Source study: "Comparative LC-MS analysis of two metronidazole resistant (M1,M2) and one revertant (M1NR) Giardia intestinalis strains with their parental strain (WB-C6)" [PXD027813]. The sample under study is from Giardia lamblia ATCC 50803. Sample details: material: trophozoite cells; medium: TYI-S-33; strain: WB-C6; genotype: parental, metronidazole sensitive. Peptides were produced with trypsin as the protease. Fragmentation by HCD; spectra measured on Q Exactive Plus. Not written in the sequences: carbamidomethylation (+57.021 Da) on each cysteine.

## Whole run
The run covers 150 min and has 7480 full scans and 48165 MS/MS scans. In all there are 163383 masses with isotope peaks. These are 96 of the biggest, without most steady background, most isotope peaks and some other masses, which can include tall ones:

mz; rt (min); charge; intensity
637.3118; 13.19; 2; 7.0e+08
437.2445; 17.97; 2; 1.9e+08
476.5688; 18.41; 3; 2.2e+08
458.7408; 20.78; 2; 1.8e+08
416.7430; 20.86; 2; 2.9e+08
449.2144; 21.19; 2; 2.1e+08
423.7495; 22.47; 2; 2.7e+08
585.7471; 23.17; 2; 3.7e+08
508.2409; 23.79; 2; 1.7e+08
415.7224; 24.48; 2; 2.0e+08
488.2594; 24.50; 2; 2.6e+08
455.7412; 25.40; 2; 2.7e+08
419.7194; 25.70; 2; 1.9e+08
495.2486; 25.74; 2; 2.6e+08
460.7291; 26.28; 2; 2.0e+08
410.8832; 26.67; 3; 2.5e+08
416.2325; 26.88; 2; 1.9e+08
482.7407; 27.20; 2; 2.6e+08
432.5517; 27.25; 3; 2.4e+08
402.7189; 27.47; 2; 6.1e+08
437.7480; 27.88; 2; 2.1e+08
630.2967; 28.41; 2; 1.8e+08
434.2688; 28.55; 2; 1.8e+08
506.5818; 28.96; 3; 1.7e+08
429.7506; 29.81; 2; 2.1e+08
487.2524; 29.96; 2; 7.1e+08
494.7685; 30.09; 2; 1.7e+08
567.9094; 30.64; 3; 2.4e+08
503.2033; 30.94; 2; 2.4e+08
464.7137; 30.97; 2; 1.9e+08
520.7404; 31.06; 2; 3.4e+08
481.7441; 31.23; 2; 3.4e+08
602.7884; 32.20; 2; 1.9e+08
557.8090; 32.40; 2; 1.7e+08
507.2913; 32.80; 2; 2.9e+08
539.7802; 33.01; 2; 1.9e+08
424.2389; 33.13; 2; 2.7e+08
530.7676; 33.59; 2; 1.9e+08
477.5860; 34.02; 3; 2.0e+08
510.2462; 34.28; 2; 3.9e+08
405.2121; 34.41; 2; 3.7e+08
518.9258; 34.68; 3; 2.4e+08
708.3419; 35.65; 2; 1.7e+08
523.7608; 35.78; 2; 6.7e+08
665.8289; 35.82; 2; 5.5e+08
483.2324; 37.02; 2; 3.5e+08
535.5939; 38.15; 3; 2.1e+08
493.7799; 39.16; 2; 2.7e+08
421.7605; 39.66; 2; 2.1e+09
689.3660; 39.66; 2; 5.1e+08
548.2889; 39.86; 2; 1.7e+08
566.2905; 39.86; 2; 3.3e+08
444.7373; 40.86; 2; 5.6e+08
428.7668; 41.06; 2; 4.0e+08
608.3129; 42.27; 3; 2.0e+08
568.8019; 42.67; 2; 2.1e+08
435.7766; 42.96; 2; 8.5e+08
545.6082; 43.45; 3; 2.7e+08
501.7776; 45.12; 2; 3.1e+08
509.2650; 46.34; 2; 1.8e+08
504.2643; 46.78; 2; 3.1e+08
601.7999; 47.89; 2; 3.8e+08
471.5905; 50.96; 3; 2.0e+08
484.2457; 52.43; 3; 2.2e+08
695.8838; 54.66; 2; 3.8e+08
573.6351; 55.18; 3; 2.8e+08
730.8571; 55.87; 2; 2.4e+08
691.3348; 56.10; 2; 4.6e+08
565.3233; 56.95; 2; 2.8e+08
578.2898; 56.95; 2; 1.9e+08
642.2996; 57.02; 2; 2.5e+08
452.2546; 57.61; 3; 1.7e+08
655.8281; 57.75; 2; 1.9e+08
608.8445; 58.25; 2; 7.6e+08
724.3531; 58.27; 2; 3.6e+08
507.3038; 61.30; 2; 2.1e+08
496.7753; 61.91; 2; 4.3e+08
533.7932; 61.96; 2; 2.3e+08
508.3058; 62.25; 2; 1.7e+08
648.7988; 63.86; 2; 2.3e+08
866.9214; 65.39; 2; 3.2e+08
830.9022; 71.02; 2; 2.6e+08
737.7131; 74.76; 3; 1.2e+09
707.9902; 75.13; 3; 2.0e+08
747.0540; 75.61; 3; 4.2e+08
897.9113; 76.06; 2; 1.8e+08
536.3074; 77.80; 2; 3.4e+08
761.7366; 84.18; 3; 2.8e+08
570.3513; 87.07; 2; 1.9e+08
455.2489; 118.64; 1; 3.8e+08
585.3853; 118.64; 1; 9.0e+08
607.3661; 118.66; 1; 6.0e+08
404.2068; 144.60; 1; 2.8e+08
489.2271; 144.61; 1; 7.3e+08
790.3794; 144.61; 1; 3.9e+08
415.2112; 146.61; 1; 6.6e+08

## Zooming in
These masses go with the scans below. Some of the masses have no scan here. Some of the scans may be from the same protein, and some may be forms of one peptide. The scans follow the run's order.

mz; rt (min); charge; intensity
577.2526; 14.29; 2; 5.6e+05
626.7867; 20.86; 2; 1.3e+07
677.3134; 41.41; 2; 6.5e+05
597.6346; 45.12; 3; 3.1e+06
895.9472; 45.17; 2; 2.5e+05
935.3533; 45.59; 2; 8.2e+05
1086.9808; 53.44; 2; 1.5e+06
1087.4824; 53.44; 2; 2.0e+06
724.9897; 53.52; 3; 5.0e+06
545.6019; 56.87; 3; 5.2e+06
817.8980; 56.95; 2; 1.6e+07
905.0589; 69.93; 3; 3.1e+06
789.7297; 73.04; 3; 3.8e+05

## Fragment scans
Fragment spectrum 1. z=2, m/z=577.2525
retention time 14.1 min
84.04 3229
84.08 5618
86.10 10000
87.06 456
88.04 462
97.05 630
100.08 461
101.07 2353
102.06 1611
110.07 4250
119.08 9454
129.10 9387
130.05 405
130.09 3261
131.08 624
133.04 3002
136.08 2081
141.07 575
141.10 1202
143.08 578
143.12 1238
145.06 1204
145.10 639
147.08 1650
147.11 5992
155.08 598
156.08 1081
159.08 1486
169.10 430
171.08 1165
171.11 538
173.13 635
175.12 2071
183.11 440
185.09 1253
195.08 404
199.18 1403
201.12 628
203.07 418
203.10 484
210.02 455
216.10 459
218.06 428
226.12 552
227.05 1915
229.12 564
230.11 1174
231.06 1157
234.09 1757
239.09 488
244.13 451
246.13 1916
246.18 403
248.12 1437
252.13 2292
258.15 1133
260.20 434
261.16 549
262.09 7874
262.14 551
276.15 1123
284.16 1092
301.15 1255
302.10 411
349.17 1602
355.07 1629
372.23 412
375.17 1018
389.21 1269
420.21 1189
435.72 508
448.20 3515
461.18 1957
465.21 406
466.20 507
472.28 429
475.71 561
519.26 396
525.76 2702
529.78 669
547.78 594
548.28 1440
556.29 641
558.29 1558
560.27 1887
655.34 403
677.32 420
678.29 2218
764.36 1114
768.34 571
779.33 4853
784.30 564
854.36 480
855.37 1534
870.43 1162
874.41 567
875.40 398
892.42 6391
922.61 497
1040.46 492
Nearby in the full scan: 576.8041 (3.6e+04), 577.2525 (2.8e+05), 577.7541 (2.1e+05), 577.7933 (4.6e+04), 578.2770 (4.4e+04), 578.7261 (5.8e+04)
Marked peaks: 147.11 (y1) | 261.16 (y2) | 389.21 (y3) | 678.29 (y5) | 779.33 (y6) | 892.42 (y7) | 262.09 (b2) | 375.17 (b3) | 129.10 (y1-H2O) | 130.09 (y1-NH3) | 244.13 (y2-NH3) | 874.41 (y7-H2O) | 234.09 (a2) | 84.04 (imm. E-H2O) | 84.08 (imm. K-NH3) | 86.10 (imm. L/I) | 87.06 (imm. N) | 101.07 (imm. Q) | 102.06 (imm. E) | 133.04 (imm. C(cam))
Best match: TCLTCEQNK (almost certain)

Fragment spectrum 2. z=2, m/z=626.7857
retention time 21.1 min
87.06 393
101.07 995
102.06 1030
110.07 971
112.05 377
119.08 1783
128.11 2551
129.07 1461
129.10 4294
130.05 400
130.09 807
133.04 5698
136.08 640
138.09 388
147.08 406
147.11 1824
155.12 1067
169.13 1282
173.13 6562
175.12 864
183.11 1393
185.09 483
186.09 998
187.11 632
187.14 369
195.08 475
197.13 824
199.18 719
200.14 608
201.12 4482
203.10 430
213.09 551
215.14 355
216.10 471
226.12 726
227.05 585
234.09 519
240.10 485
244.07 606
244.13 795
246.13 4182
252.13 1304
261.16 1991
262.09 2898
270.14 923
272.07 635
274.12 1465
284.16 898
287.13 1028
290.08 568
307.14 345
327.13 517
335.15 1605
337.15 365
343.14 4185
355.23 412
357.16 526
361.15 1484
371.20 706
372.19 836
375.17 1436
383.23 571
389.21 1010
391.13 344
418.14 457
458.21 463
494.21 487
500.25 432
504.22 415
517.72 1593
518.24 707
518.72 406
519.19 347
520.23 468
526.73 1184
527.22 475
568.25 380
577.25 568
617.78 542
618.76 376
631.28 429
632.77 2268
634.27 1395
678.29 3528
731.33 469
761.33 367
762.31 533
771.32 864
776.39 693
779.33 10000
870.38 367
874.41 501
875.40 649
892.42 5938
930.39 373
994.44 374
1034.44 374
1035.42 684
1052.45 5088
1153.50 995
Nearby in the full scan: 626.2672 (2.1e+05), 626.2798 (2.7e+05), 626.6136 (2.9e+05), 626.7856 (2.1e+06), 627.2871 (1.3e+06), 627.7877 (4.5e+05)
Compared with scan 1, the neutral mass is about 99.07 Da heavier. Recurring here: that scan's y1, y2, y3, y5, y6 and y7. Shifted by that mass: that scan's b2 to 361.15 (b3 here).
Marked peaks: 147.11 (y1) | 261.16 (y2) | 389.21 (y3) | 678.29 (y5) | 779.33 (y6) | 892.42 (y7) | 1052.45 (y8) | 526.73 (y8++) | 1153.50 (y9) | 577.25 (y9++) | 201.12 (b2) | 361.15 (b3) | 129.10 (y1-H2O) | 130.09 (y1-NH3) | 244.13 (y2-NH3) | 371.20 (y3-H2O) | 372.19 (y3-NH3) | 500.25 (y4-H2O) | 762.31 (y6-NH3) | 874.41 (y7-H2O) | 875.40 (y7-NH3) | 1034.44 (y8-H2O) | 1035.42 (y8-NH3) | 517.72 (y8-H2O++) | 568.25 (y9-H2O++) | 183.11 (b2-H2O) | 343.14 (b3-H2O) | 173.13 (a2) | 617.78 (p-H2O++) | 187.14 (internal LT-CO) | 197.13 (internal LT-H2O) | 215.14 (internal LT) | 234.09 (internal TC-CO) | 244.07 (internal TC-H2O) | 246.13 (internal CL-CO) | 262.09 (internal TC) | 272.07 (internal CE-H2O) | 274.12 (internal CL) | 290.08 (internal CE) | 357.16 (internal TCL-H2O) | 375.17 (internal TCL) | 391.13 (internal TCE) | 418.14 (internal CEQ) | 519.19 (internal TCEQ) | 87.06 (imm. N) | 101.07 (imm. Q) | 102.06 (imm. E) | 133.04 (imm. C(cam))
Best match: VTCLTCEQNK (almost certain)

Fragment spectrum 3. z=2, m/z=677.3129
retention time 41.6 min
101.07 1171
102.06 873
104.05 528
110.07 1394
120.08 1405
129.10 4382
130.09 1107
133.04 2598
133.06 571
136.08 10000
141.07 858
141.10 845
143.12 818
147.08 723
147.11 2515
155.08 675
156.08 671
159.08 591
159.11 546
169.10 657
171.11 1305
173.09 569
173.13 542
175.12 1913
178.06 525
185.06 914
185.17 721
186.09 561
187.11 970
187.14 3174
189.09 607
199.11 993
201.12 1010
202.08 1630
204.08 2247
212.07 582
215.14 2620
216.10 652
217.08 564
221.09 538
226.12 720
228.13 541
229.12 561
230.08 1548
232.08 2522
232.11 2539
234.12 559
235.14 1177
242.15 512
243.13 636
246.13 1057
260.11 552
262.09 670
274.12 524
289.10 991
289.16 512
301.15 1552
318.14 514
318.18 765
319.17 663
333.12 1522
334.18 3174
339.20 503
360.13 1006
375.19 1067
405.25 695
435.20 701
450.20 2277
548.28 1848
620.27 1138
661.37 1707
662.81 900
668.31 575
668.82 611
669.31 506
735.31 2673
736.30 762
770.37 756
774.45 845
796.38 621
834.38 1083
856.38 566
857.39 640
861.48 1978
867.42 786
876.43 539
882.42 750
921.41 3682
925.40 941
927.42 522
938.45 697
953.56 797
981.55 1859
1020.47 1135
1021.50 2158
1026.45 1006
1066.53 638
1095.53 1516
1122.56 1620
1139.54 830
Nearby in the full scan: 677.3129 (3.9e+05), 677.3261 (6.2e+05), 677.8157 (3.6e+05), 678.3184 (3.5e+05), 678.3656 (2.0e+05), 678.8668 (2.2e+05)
Marked peaks: 175.12 (y1) | 319.17 (y3) | 548.28 (y5) | 661.37 (y6) | 774.45 (y7) | 861.48 (y8) | 1021.50 (y9) | 1122.56 (y10) | 232.08 (b2) | 333.12 (b3) | 133.04 (a1) | 204.08 (a2) | 668.31 (p-H2O++) | 101.07 (imm. Q) | 668.82 (p-H2O++ M+1)
Best match: CATCSLLTQGSR (almost certain)

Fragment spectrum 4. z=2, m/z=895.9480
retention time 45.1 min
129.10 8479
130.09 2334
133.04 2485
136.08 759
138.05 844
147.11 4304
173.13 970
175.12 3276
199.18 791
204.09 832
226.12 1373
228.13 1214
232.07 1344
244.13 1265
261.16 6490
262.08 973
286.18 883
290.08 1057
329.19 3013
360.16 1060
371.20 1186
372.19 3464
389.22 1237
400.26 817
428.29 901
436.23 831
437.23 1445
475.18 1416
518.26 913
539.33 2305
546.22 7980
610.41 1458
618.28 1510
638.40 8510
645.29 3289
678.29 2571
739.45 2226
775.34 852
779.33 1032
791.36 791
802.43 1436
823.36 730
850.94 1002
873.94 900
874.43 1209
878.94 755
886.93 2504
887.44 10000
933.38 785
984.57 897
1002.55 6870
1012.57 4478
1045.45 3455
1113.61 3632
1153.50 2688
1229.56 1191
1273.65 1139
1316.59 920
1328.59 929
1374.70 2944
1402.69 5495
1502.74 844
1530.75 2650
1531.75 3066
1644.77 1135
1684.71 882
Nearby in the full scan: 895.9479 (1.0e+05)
Compared with scan 2, the neutral mass is about 538.32 Da heavier. Shared peaks include that scan's y1, y2, y3, y5, y6 and y9. Moved by the same mass: that scan's b2 to 739.45 (b7 here).
Marked peaks: 147.11 (y1) | 261.16 (y2) | 389.22 (y3) | 518.26 (y4) | 678.29 (y5) | 779.33 (y6) | 1153.50 (y9) | 329.19 (b3) | 539.33 (b5) | 638.40 (b6) | 739.45 (b7) | 1012.57 (b9) | 1113.61 (b10) | 1273.65 (b11) | 1402.69 (b12) | 1530.75 (b13) | 1644.77 (b14) | 129.10 (y1-H2O) | 130.09 (y1-NH3) | 244.13 (y2-NH3) | 371.20 (y3-H2O) | 372.19 (y3-NH3) | 610.41 (a6) | 984.57 (a9) | 1374.70 (a12) | 1502.74 (a13) | 886.93 (p-H2O++) | 887.44 (p-NH3++) | 262.08 (internal TC) | 290.08 (internal CE) | 133.04 (imm. C(cam)) | 1531.75 (b13 M+1)
Best match: RATPLVTCLTCEQNK (almost certain)

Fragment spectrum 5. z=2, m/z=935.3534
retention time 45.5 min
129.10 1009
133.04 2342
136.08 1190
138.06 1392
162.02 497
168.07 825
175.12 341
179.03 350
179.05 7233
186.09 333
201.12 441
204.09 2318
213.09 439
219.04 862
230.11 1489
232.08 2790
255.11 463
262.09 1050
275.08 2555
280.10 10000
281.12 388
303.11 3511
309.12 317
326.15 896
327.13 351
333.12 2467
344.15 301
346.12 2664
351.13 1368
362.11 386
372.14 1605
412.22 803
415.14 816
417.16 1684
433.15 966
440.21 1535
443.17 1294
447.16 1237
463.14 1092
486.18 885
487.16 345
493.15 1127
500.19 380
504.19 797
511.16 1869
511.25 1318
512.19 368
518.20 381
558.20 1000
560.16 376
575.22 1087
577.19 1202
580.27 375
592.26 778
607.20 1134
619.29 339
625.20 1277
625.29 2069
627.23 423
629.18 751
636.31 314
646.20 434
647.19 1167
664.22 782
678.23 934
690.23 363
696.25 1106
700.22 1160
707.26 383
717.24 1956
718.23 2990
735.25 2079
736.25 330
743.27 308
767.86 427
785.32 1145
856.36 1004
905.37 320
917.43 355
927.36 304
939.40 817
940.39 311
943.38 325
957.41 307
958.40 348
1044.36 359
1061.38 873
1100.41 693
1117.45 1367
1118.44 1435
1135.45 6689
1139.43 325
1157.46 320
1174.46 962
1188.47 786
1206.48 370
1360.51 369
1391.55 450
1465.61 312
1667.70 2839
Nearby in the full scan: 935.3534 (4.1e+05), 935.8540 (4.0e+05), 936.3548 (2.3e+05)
Marked peaks: 179.05 (y1) | 280.10 (y2) | 351.13 (y3) | 511.16 (y4) | 625.20 (y5) | 696.25 (y6) | 1135.45 (y11) | 1206.48 (y12) | 232.08 (b2) | 303.11 (b3) | 463.14 (b4) | 577.19 (b5) | 664.22 (b6) | 735.25 (b7) | 1061.38 (b11) | 1174.46 (b12) | 262.09 (y2-H2O) | 333.12 (y3-H2O) | 493.15 (y4-H2O) | 607.20 (y5-H2O) | 678.23 (y6-H2O) | 905.37 (y9-H2O) | 1117.45 (y11-H2O) | 1188.47 (y12-H2O) | 560.16 (b5-NH3) | 647.19 (b6-NH3) | 717.24 (b7-H2O) | 718.23 (b7-NH3) | 133.04 (a1) | 707.26 (a7) | 186.09 (internal AN) | 213.09 (internal PD) | 275.08 (internal CN) | 327.13 (internal PDGG) | 346.12 (internal ACN) | 362.11 (internal CNS) | 417.16 (internal AACN) | 433.15 (internal ACNS) | 440.21 (internal PDGGI) | 447.16 (internal NCAT) | 511.25 (internal PDGGIA)
Best match: CAACNSAPDGGIANCATC (almost certain)

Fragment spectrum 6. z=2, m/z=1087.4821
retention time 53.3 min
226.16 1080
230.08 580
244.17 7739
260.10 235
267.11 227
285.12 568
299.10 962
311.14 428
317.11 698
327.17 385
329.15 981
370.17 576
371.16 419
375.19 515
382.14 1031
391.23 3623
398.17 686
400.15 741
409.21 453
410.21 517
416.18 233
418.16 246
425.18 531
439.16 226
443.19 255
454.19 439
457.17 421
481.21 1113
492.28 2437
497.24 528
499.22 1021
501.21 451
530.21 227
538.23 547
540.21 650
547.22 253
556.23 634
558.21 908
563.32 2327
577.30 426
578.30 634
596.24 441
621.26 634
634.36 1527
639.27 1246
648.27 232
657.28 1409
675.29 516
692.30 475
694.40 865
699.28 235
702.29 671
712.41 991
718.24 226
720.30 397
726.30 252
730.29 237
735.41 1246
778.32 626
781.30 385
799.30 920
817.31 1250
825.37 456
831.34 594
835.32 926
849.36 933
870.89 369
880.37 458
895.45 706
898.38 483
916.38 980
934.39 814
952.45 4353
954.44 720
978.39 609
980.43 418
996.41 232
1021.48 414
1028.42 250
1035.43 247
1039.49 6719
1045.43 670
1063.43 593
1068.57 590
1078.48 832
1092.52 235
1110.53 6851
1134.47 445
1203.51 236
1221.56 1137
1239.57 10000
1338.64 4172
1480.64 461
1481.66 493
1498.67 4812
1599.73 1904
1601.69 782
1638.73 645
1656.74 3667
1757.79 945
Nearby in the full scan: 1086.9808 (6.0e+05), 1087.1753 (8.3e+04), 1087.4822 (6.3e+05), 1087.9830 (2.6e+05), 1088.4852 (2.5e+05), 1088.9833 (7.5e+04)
Marked peaks: 244.17 (y2) | 391.23 (y3) | 492.28 (y4) | 563.32 (y5) | 634.36 (y6) | 735.41 (y7) | 952.45 (y9) | 1039.49 (y10) | 1110.53 (y11) | 1239.57 (y12) | 1338.64 (y13) | 1498.67 (y14) | 1599.73 (y15) | 1656.74 (y16) | 1757.79 (y17) | 329.15 (b4) | 416.18 (b5) | 675.29 (b8) | 835.32 (b9) | 934.39 (b10) | 1063.43 (b11) | 1134.47 (b12) | 226.16 (y2-H2O) | 1021.48 (y10-H2O) | 1092.52 (y11-H2O) | 1221.56 (y12-H2O) | 1638.73 (y16-H2O) | 870.89 (y17-NH3++) | 311.14 (b4-H2O) | 398.17 (b5-H2O) | 499.22 (b6-H2O) | 556.23 (b7-H2O) | 657.28 (b8-H2O) | 817.31 (b9-H2O) | 916.38 (b10-H2O) | 1045.43 (b11-H2O) | 1078.48 (p-NH3++) | 230.08 (internal DGG) | 260.10 (internal CV) | 317.11 (internal DGGS)
Best match: VDGGSTGTCVEASGCTAATFPK at M+1 (almost certain)

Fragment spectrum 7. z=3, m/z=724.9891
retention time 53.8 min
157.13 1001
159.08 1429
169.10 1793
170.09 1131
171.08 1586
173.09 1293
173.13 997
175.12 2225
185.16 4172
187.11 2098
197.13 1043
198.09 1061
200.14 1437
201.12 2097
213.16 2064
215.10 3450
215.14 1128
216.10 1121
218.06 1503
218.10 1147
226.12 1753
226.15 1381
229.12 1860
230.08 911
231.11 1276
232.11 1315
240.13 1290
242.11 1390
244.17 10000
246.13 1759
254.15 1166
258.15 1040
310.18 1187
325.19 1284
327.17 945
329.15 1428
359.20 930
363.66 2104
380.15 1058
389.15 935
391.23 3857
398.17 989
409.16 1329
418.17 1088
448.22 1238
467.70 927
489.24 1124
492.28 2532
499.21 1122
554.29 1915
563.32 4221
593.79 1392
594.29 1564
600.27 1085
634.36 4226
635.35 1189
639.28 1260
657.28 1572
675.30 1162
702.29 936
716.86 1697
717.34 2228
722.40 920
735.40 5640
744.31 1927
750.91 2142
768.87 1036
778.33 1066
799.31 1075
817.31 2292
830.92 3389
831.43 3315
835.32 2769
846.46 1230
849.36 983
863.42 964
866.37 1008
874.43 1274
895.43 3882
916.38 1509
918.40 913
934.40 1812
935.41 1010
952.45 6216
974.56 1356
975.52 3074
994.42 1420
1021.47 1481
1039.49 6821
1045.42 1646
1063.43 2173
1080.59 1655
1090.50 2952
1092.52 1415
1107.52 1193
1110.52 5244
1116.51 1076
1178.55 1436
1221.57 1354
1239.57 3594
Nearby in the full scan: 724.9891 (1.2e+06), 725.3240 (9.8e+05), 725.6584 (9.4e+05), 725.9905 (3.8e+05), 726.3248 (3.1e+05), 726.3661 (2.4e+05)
Marked peaks: 244.17 (y2) | 391.23 (y3) | 492.28 (y4) | 563.32 (y5) | 634.36 (y6) | 735.40 (y7) | 895.43 (y8) | 448.22 (y8++) | 952.45 (y9) | 1039.49 (y10) | 1110.52 (y11) | 1239.57 (y12) | 215.10 (b2) | 329.15 (b4) | 675.30 (b8) | 835.32 (b9) | 934.40 (b10) | 1063.43 (b11) | 226.15 (y2-H2O) | 359.20 (y7-H2O++) | 1021.47 (y10-H2O) | 1092.52 (y11-H2O) | 1221.57 (y12-H2O) | 398.17 (b5-H2O) | 499.21 (b6-H2O) | 657.28 (b8-H2O) | 817.31 (b9-H2O) | 916.38 (b10-H2O) | 1045.42 (b11-H2O) | 187.11 (a2) | 159.08 (internal TG) | 173.09 (internal TA) | 198.09 (internal ASG-H2O) | 201.12 (internal VE-CO) | 216.10 (internal ASG) | 218.06 (internal GC) | 229.12 (internal VE) | 230.08 (internal DGG) | 389.15 (internal CVE)
Best match: VDGGSTGTCVEASGCTAATFPK (almost certain)

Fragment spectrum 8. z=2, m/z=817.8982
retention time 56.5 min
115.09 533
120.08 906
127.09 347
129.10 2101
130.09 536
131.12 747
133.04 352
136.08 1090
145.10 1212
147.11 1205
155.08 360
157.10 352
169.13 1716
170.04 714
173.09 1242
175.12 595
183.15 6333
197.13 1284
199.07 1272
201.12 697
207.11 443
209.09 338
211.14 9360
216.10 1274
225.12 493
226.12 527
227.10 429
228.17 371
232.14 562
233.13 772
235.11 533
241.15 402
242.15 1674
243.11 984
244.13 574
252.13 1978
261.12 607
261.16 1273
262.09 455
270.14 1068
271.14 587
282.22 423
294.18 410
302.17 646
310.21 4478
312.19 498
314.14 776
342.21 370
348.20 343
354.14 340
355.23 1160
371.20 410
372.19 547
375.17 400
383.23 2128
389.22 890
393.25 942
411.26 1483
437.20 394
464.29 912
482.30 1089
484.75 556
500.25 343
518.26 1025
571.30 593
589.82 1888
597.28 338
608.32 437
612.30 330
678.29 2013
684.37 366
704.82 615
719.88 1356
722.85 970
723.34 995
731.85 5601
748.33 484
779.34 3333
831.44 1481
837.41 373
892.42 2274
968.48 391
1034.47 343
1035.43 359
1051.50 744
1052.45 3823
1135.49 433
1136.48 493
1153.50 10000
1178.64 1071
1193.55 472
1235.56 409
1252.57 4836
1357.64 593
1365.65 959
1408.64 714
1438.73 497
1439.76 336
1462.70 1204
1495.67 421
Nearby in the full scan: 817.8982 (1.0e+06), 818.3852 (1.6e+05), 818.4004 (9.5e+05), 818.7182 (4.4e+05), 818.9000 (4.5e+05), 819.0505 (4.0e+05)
Compared with scan 4, the neutral mass is about 156.10 Da lighter. The peaks in common include scan 4's y1, y2, y3, y4, y5, y6 and y9. Moved by the same mass: scan 4's b3 to 173.09 (b2 here), b5 to 383.23 (b4 here), b6 to 482.30 (b5 here).
Marked peaks: 147.11 (y1) | 261.16 (y2) | 389.22 (y3) | 518.26 (y4) | 678.29 (y5) | 779.34 (y6) | 892.42 (y7) | 1052.45 (y8) | 1153.50 (y9) | 1252.57 (y10) | 1365.65 (y11) | 1462.70 (y12) | 731.85 (y12++) | 173.09 (b2) | 270.14 (b3) | 383.23 (b4) | 482.30 (b5) | 129.10 (y1-H2O) | 130.09 (y1-NH3) | 244.13 (y2-NH3) | 371.20 (y3-H2O) | 372.19 (y3-NH3) | 500.25 (y4-H2O) | 1035.43 (y8-NH3) | 1135.49 (y9-H2O) | 722.85 (y12-H2O++) | 723.34 (y12-NH3++) | 155.08 (b2-H2O) | 252.13 (b3-H2O) | 464.29 (b5-H2O) | 145.10 (a2) | 242.15 (a3) | 355.23 (a4) | 183.15 (internal PL-CO) | 201.12 (internal VT) | 211.14 (internal PL) | 243.11 (internal QN) | 262.09 (internal TC) | 310.21 (internal PLV) | 375.17 (internal TCL) | 411.26 (internal TPLV) | 571.30 (internal PLVTC) | 684.37 (internal PLVTCL) | 133.04 (imm. C(cam)) | 1136.48 (y9-H2O M+1)
Best match: ATPLVTCLTCEQNK (almost certain)

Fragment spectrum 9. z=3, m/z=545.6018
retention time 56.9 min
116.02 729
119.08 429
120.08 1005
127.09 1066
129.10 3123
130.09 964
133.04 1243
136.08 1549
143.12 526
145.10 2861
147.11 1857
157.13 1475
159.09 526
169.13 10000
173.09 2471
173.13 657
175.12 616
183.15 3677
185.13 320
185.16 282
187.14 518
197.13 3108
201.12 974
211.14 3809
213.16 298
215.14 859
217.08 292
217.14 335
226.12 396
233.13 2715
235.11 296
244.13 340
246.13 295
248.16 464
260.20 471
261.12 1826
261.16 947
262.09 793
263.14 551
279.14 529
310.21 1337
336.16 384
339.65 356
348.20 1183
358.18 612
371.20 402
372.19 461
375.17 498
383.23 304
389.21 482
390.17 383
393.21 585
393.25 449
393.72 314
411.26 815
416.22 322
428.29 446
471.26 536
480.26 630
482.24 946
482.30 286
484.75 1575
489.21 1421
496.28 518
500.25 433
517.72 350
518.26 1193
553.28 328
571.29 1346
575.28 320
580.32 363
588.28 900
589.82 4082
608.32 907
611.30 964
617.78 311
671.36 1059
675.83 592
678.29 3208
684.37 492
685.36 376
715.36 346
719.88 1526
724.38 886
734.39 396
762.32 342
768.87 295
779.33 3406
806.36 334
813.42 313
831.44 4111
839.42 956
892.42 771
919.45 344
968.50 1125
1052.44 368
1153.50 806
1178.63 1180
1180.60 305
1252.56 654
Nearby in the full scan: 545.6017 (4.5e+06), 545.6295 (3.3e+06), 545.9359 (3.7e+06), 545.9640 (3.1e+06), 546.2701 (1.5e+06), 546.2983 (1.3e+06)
Same neutral mass as scan 8, at another charge and at about the same time. Recurring here: scan 8's y3, y4, y5, y6, y7, y8, y9 and y10.
Marked peaks: 147.11 (y1) | 261.16 (y2) | 389.21 (y3) | 518.26 (y4) | 678.29 (y5) | 339.65 (y5++) | 779.33 (y6) | 390.17 (y6++) | 892.42 (y7) | 1052.44 (y8) | 1153.50 (y9) | 1252.56 (y10) | 173.09 (b2) | 383.23 (b4) | 482.30 (b5) | 129.10 (y1-H2O) | 130.09 (y1-NH3) | 244.13 (y2-NH3) | 371.20 (y3-H2O) | 372.19 (y3-NH3) | 500.25 (y4-H2O) | 762.32 (y6-NH3) | 517.72 (y8-H2O++) | 617.78 (y10-H2O++) | 145.10 (a2) | 310.21 (internal PLV) | 375.17 (internal TCL) | 411.26 (internal TPLV) | 571.29 (internal PLVTC) | 684.37 (internal PLVTCL) | 133.04 (imm. C(cam))
Best match: ATPLVTCLTCEQNK (almost certain)

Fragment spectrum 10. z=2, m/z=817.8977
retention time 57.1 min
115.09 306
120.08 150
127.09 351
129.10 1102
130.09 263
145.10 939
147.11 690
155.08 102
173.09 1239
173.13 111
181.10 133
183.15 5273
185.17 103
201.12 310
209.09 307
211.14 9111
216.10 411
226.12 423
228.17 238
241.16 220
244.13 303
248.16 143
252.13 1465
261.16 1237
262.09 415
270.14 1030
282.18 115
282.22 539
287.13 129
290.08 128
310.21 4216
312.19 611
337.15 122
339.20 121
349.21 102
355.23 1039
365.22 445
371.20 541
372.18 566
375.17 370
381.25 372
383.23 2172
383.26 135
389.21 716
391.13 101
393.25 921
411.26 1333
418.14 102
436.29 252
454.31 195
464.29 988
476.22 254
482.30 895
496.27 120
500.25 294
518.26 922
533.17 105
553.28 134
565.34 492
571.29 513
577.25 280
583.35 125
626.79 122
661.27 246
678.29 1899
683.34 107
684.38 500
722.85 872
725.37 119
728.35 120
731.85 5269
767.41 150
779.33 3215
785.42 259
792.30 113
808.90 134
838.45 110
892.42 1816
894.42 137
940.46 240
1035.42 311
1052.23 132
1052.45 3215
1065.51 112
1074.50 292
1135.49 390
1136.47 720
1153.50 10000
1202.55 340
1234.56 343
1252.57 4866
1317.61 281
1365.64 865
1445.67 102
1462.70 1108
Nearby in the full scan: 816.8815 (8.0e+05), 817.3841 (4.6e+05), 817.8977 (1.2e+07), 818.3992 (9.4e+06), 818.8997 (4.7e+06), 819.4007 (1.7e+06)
Same precursor as scan 8. Shared peaks include scan 8's y6, y7, y8, y9, y10, y11, y12 and y12++.
Marked peaks: 147.11 (y1) | 261.16 (y2) | 389.21 (y3) | 518.26 (y4) | 678.29 (y5) | 779.33 (y6) | 892.42 (y7) | 1052.45 (y8) | 1153.50 (y9) | 577.25 (y9++) | 1252.57 (y10) | 626.79 (y10++) | 1365.64 (y11) | 683.34 (y11++) | 1462.70 (y12) | 731.85 (y12++) | 173.09 (b2) | 270.14 (b3) | 383.23 (b4) | 482.30 (b5) | 583.35 (b6) | 129.10 (y1-H2O) | 130.09 (y1-NH3) | 244.13 (y2-NH3) | 371.20 (y3-H2O) | 372.18 (y3-NH3) | 500.25 (y4-H2O) | 1035.42 (y8-NH3) | 1135.49 (y9-H2O) | 1136.47 (y9-NH3) | 1234.56 (y10-H2O) | 1445.67 (y12-NH3) | 722.85 (y12-H2O++) | 155.08 (b2-H2O) | 252.13 (b3-H2O) | 365.22 (b4-H2O) | 464.29 (b5-H2O) | 565.34 (b6-H2O) | 725.37 (b7-H2O) | 838.45 (b8-H2O) | 145.10 (a2) | 355.23 (a4) | 454.31 (a5) | 173.13 (internal VT-CO) | 183.15 (internal PL-CO) | 201.12 (internal VT) | 211.14 (internal PL) | 262.09 (internal TC) | 290.08 (internal CE) | 310.21 (internal PLV) | 312.19 (internal TPL) | 375.17 (internal TCL) | 391.13 (internal TCE) | 411.26 (internal TPLV) | 476.22 (internal TCLT) | 571.29 (internal PLVTC) | 684.38 (internal PLVTCL)
Best match: ATPLVTCLTCEQNK (almost certain)

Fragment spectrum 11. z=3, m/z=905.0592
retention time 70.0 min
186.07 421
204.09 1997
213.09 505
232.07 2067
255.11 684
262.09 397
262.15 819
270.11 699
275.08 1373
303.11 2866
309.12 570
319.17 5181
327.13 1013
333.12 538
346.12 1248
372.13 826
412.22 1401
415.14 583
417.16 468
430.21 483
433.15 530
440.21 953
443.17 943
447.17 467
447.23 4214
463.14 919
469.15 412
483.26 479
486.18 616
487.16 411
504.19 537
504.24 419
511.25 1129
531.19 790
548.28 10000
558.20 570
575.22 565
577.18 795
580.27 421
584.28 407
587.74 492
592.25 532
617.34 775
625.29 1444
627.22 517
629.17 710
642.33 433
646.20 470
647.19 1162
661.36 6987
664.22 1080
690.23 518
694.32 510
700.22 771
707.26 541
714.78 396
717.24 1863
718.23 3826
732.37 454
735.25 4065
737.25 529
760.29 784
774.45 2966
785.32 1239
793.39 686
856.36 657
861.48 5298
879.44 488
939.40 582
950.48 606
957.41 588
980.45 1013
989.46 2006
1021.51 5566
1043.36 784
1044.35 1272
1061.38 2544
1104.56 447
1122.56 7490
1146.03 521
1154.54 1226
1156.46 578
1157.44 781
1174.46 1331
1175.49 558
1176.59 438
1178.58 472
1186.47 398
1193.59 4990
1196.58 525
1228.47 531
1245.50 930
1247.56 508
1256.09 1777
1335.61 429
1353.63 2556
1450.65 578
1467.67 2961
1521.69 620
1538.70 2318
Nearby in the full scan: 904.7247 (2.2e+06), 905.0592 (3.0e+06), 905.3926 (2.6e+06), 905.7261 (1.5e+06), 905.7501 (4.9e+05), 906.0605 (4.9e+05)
Marked peaks: 262.15 (y2) | 319.17 (y3) | 447.23 (y4) | 548.28 (y5) | 661.36 (y6) | 774.45 (y7) | 861.48 (y8) | 1021.51 (y9) | 511.25 (y9++) | 1122.56 (y10) | 1193.59 (y11) | 1353.63 (y12) | 1467.67 (y13) | 1538.70 (y14) | 989.46 (y19++) | 232.07 (b2) | 303.11 (b3) | 463.14 (b4) | 577.18 (b5) | 664.22 (b6) | 735.25 (b7) | 1061.38 (b11) | 1174.46 (b12) | 1245.50 (b13) | 430.21 (y4-NH3) | 1335.61 (y12-H2O) | 1450.65 (y13-NH3) | 980.45 (y19-H2O++) | 646.20 (b6-H2O) | 647.19 (b6-NH3) | 717.24 (b7-H2O) | 718.23 (b7-NH3) | 1043.36 (b11-H2O) | 1044.35 (b11-NH3) | 1156.46 (b12-H2O) | 1157.44 (b12-NH3) | 1228.47 (b13-NH3) | 707.26 (a7) | 213.09 (internal PD) | 262.09 (internal TC) | 270.11 (internal PDG) | 275.08 (internal CN) | 327.13 (internal PDGG) | 333.12 (internal CAT) | 346.12 (internal ACN) | 417.16 (internal AACN) | 433.15 (internal ACNS) | 440.21 (internal PDGGI) | 447.17 (internal NCAT)
Best match: CAACNSAPDGGIANCATCSLLTQGSR at M+1 (almost certain)

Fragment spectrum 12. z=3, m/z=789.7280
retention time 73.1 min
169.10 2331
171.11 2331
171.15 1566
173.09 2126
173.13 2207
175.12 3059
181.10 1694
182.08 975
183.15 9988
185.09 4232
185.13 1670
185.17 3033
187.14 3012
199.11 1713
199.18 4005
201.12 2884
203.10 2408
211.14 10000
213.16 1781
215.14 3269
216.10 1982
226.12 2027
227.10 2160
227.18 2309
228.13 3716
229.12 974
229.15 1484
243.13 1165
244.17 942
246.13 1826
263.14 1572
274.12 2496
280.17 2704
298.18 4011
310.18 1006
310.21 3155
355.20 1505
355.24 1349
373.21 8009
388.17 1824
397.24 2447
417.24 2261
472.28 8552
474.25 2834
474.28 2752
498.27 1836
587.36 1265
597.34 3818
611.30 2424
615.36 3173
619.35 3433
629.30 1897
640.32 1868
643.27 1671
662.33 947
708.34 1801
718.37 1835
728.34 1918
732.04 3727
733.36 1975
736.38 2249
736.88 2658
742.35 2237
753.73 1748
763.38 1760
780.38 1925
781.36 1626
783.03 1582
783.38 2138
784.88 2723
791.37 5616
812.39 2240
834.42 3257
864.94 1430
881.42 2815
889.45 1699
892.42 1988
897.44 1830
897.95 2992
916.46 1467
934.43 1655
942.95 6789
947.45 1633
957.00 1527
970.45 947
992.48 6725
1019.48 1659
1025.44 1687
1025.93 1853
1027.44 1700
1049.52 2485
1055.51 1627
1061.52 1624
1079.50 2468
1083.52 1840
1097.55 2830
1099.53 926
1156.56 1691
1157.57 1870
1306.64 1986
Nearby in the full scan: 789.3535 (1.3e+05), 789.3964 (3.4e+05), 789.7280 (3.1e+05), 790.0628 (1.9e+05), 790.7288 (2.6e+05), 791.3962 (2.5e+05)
Marked peaks: 373.21 (y3) | 474.25 (y4) | 892.42 (y14++) | 942.95 (y15++) | 992.48 (y16++) | 1097.55 (y18++) | 732.04 (y18+++) | 173.09 (b2) | 355.20 (y3-H2O) | 229.12 (y4-NH3++) | 934.43 (y15-NH3++) | 1099.53 (b10-H2O) | 881.42 (b15-H2O++)
Best match: ATPLVTCLTCEQNKYLTPEK at M+1 (more likely than not)

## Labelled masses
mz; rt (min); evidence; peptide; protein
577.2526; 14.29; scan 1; TCLTCEQNK; VSP (A8BBQ0)
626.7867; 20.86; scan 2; VTCLTCEQNK; VSP (A8BBQ0)
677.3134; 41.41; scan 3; CATCSLLTQGSR; VSP (A8BBQ0)
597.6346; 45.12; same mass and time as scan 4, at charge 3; RATPLVTCLTCEQNK; VSP (A8BBQ0)
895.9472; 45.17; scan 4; RATPLVTCLTCEQNK; VSP (A8BBQ0)
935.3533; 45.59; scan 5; CAACNSAPDGGIANCATC; VSP (A8BBQ0)
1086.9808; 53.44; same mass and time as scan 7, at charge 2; VDGGSTGTCVEASGCTAATFPK; VSP (A8BBQ0)
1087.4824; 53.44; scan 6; VDGGSTGTCVEASGCTAATFPK at M+1; VSP (A8BBQ0)
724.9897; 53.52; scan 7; VDGGSTGTCVEASGCTAATFPK; VSP (A8BBQ0)
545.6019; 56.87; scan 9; ATPLVTCLTCEQNK; VSP (A8BBQ0)
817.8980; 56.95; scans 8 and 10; ATPLVTCLTCEQNK; VSP (A8BBQ0)
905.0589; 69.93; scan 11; CAACNSAPDGGIANCATCSLLTQGSR at M+1; VSP (A8BBQ0)
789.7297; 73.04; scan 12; ATPLVTCLTCEQNKYLTPEK at M+1 (uncertain); VSP (A8BBQ0), if the peptide is right

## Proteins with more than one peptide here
- Scans 1, 2, 3, 4, 5, 6, 7, 8, 9, 10 and 11: 8 peptides of VSP (GL50803_0041472, A8BBQ0). These scans cover residues 224-245 and 254-293 of its 587 residues. Scan 12 may belong here too.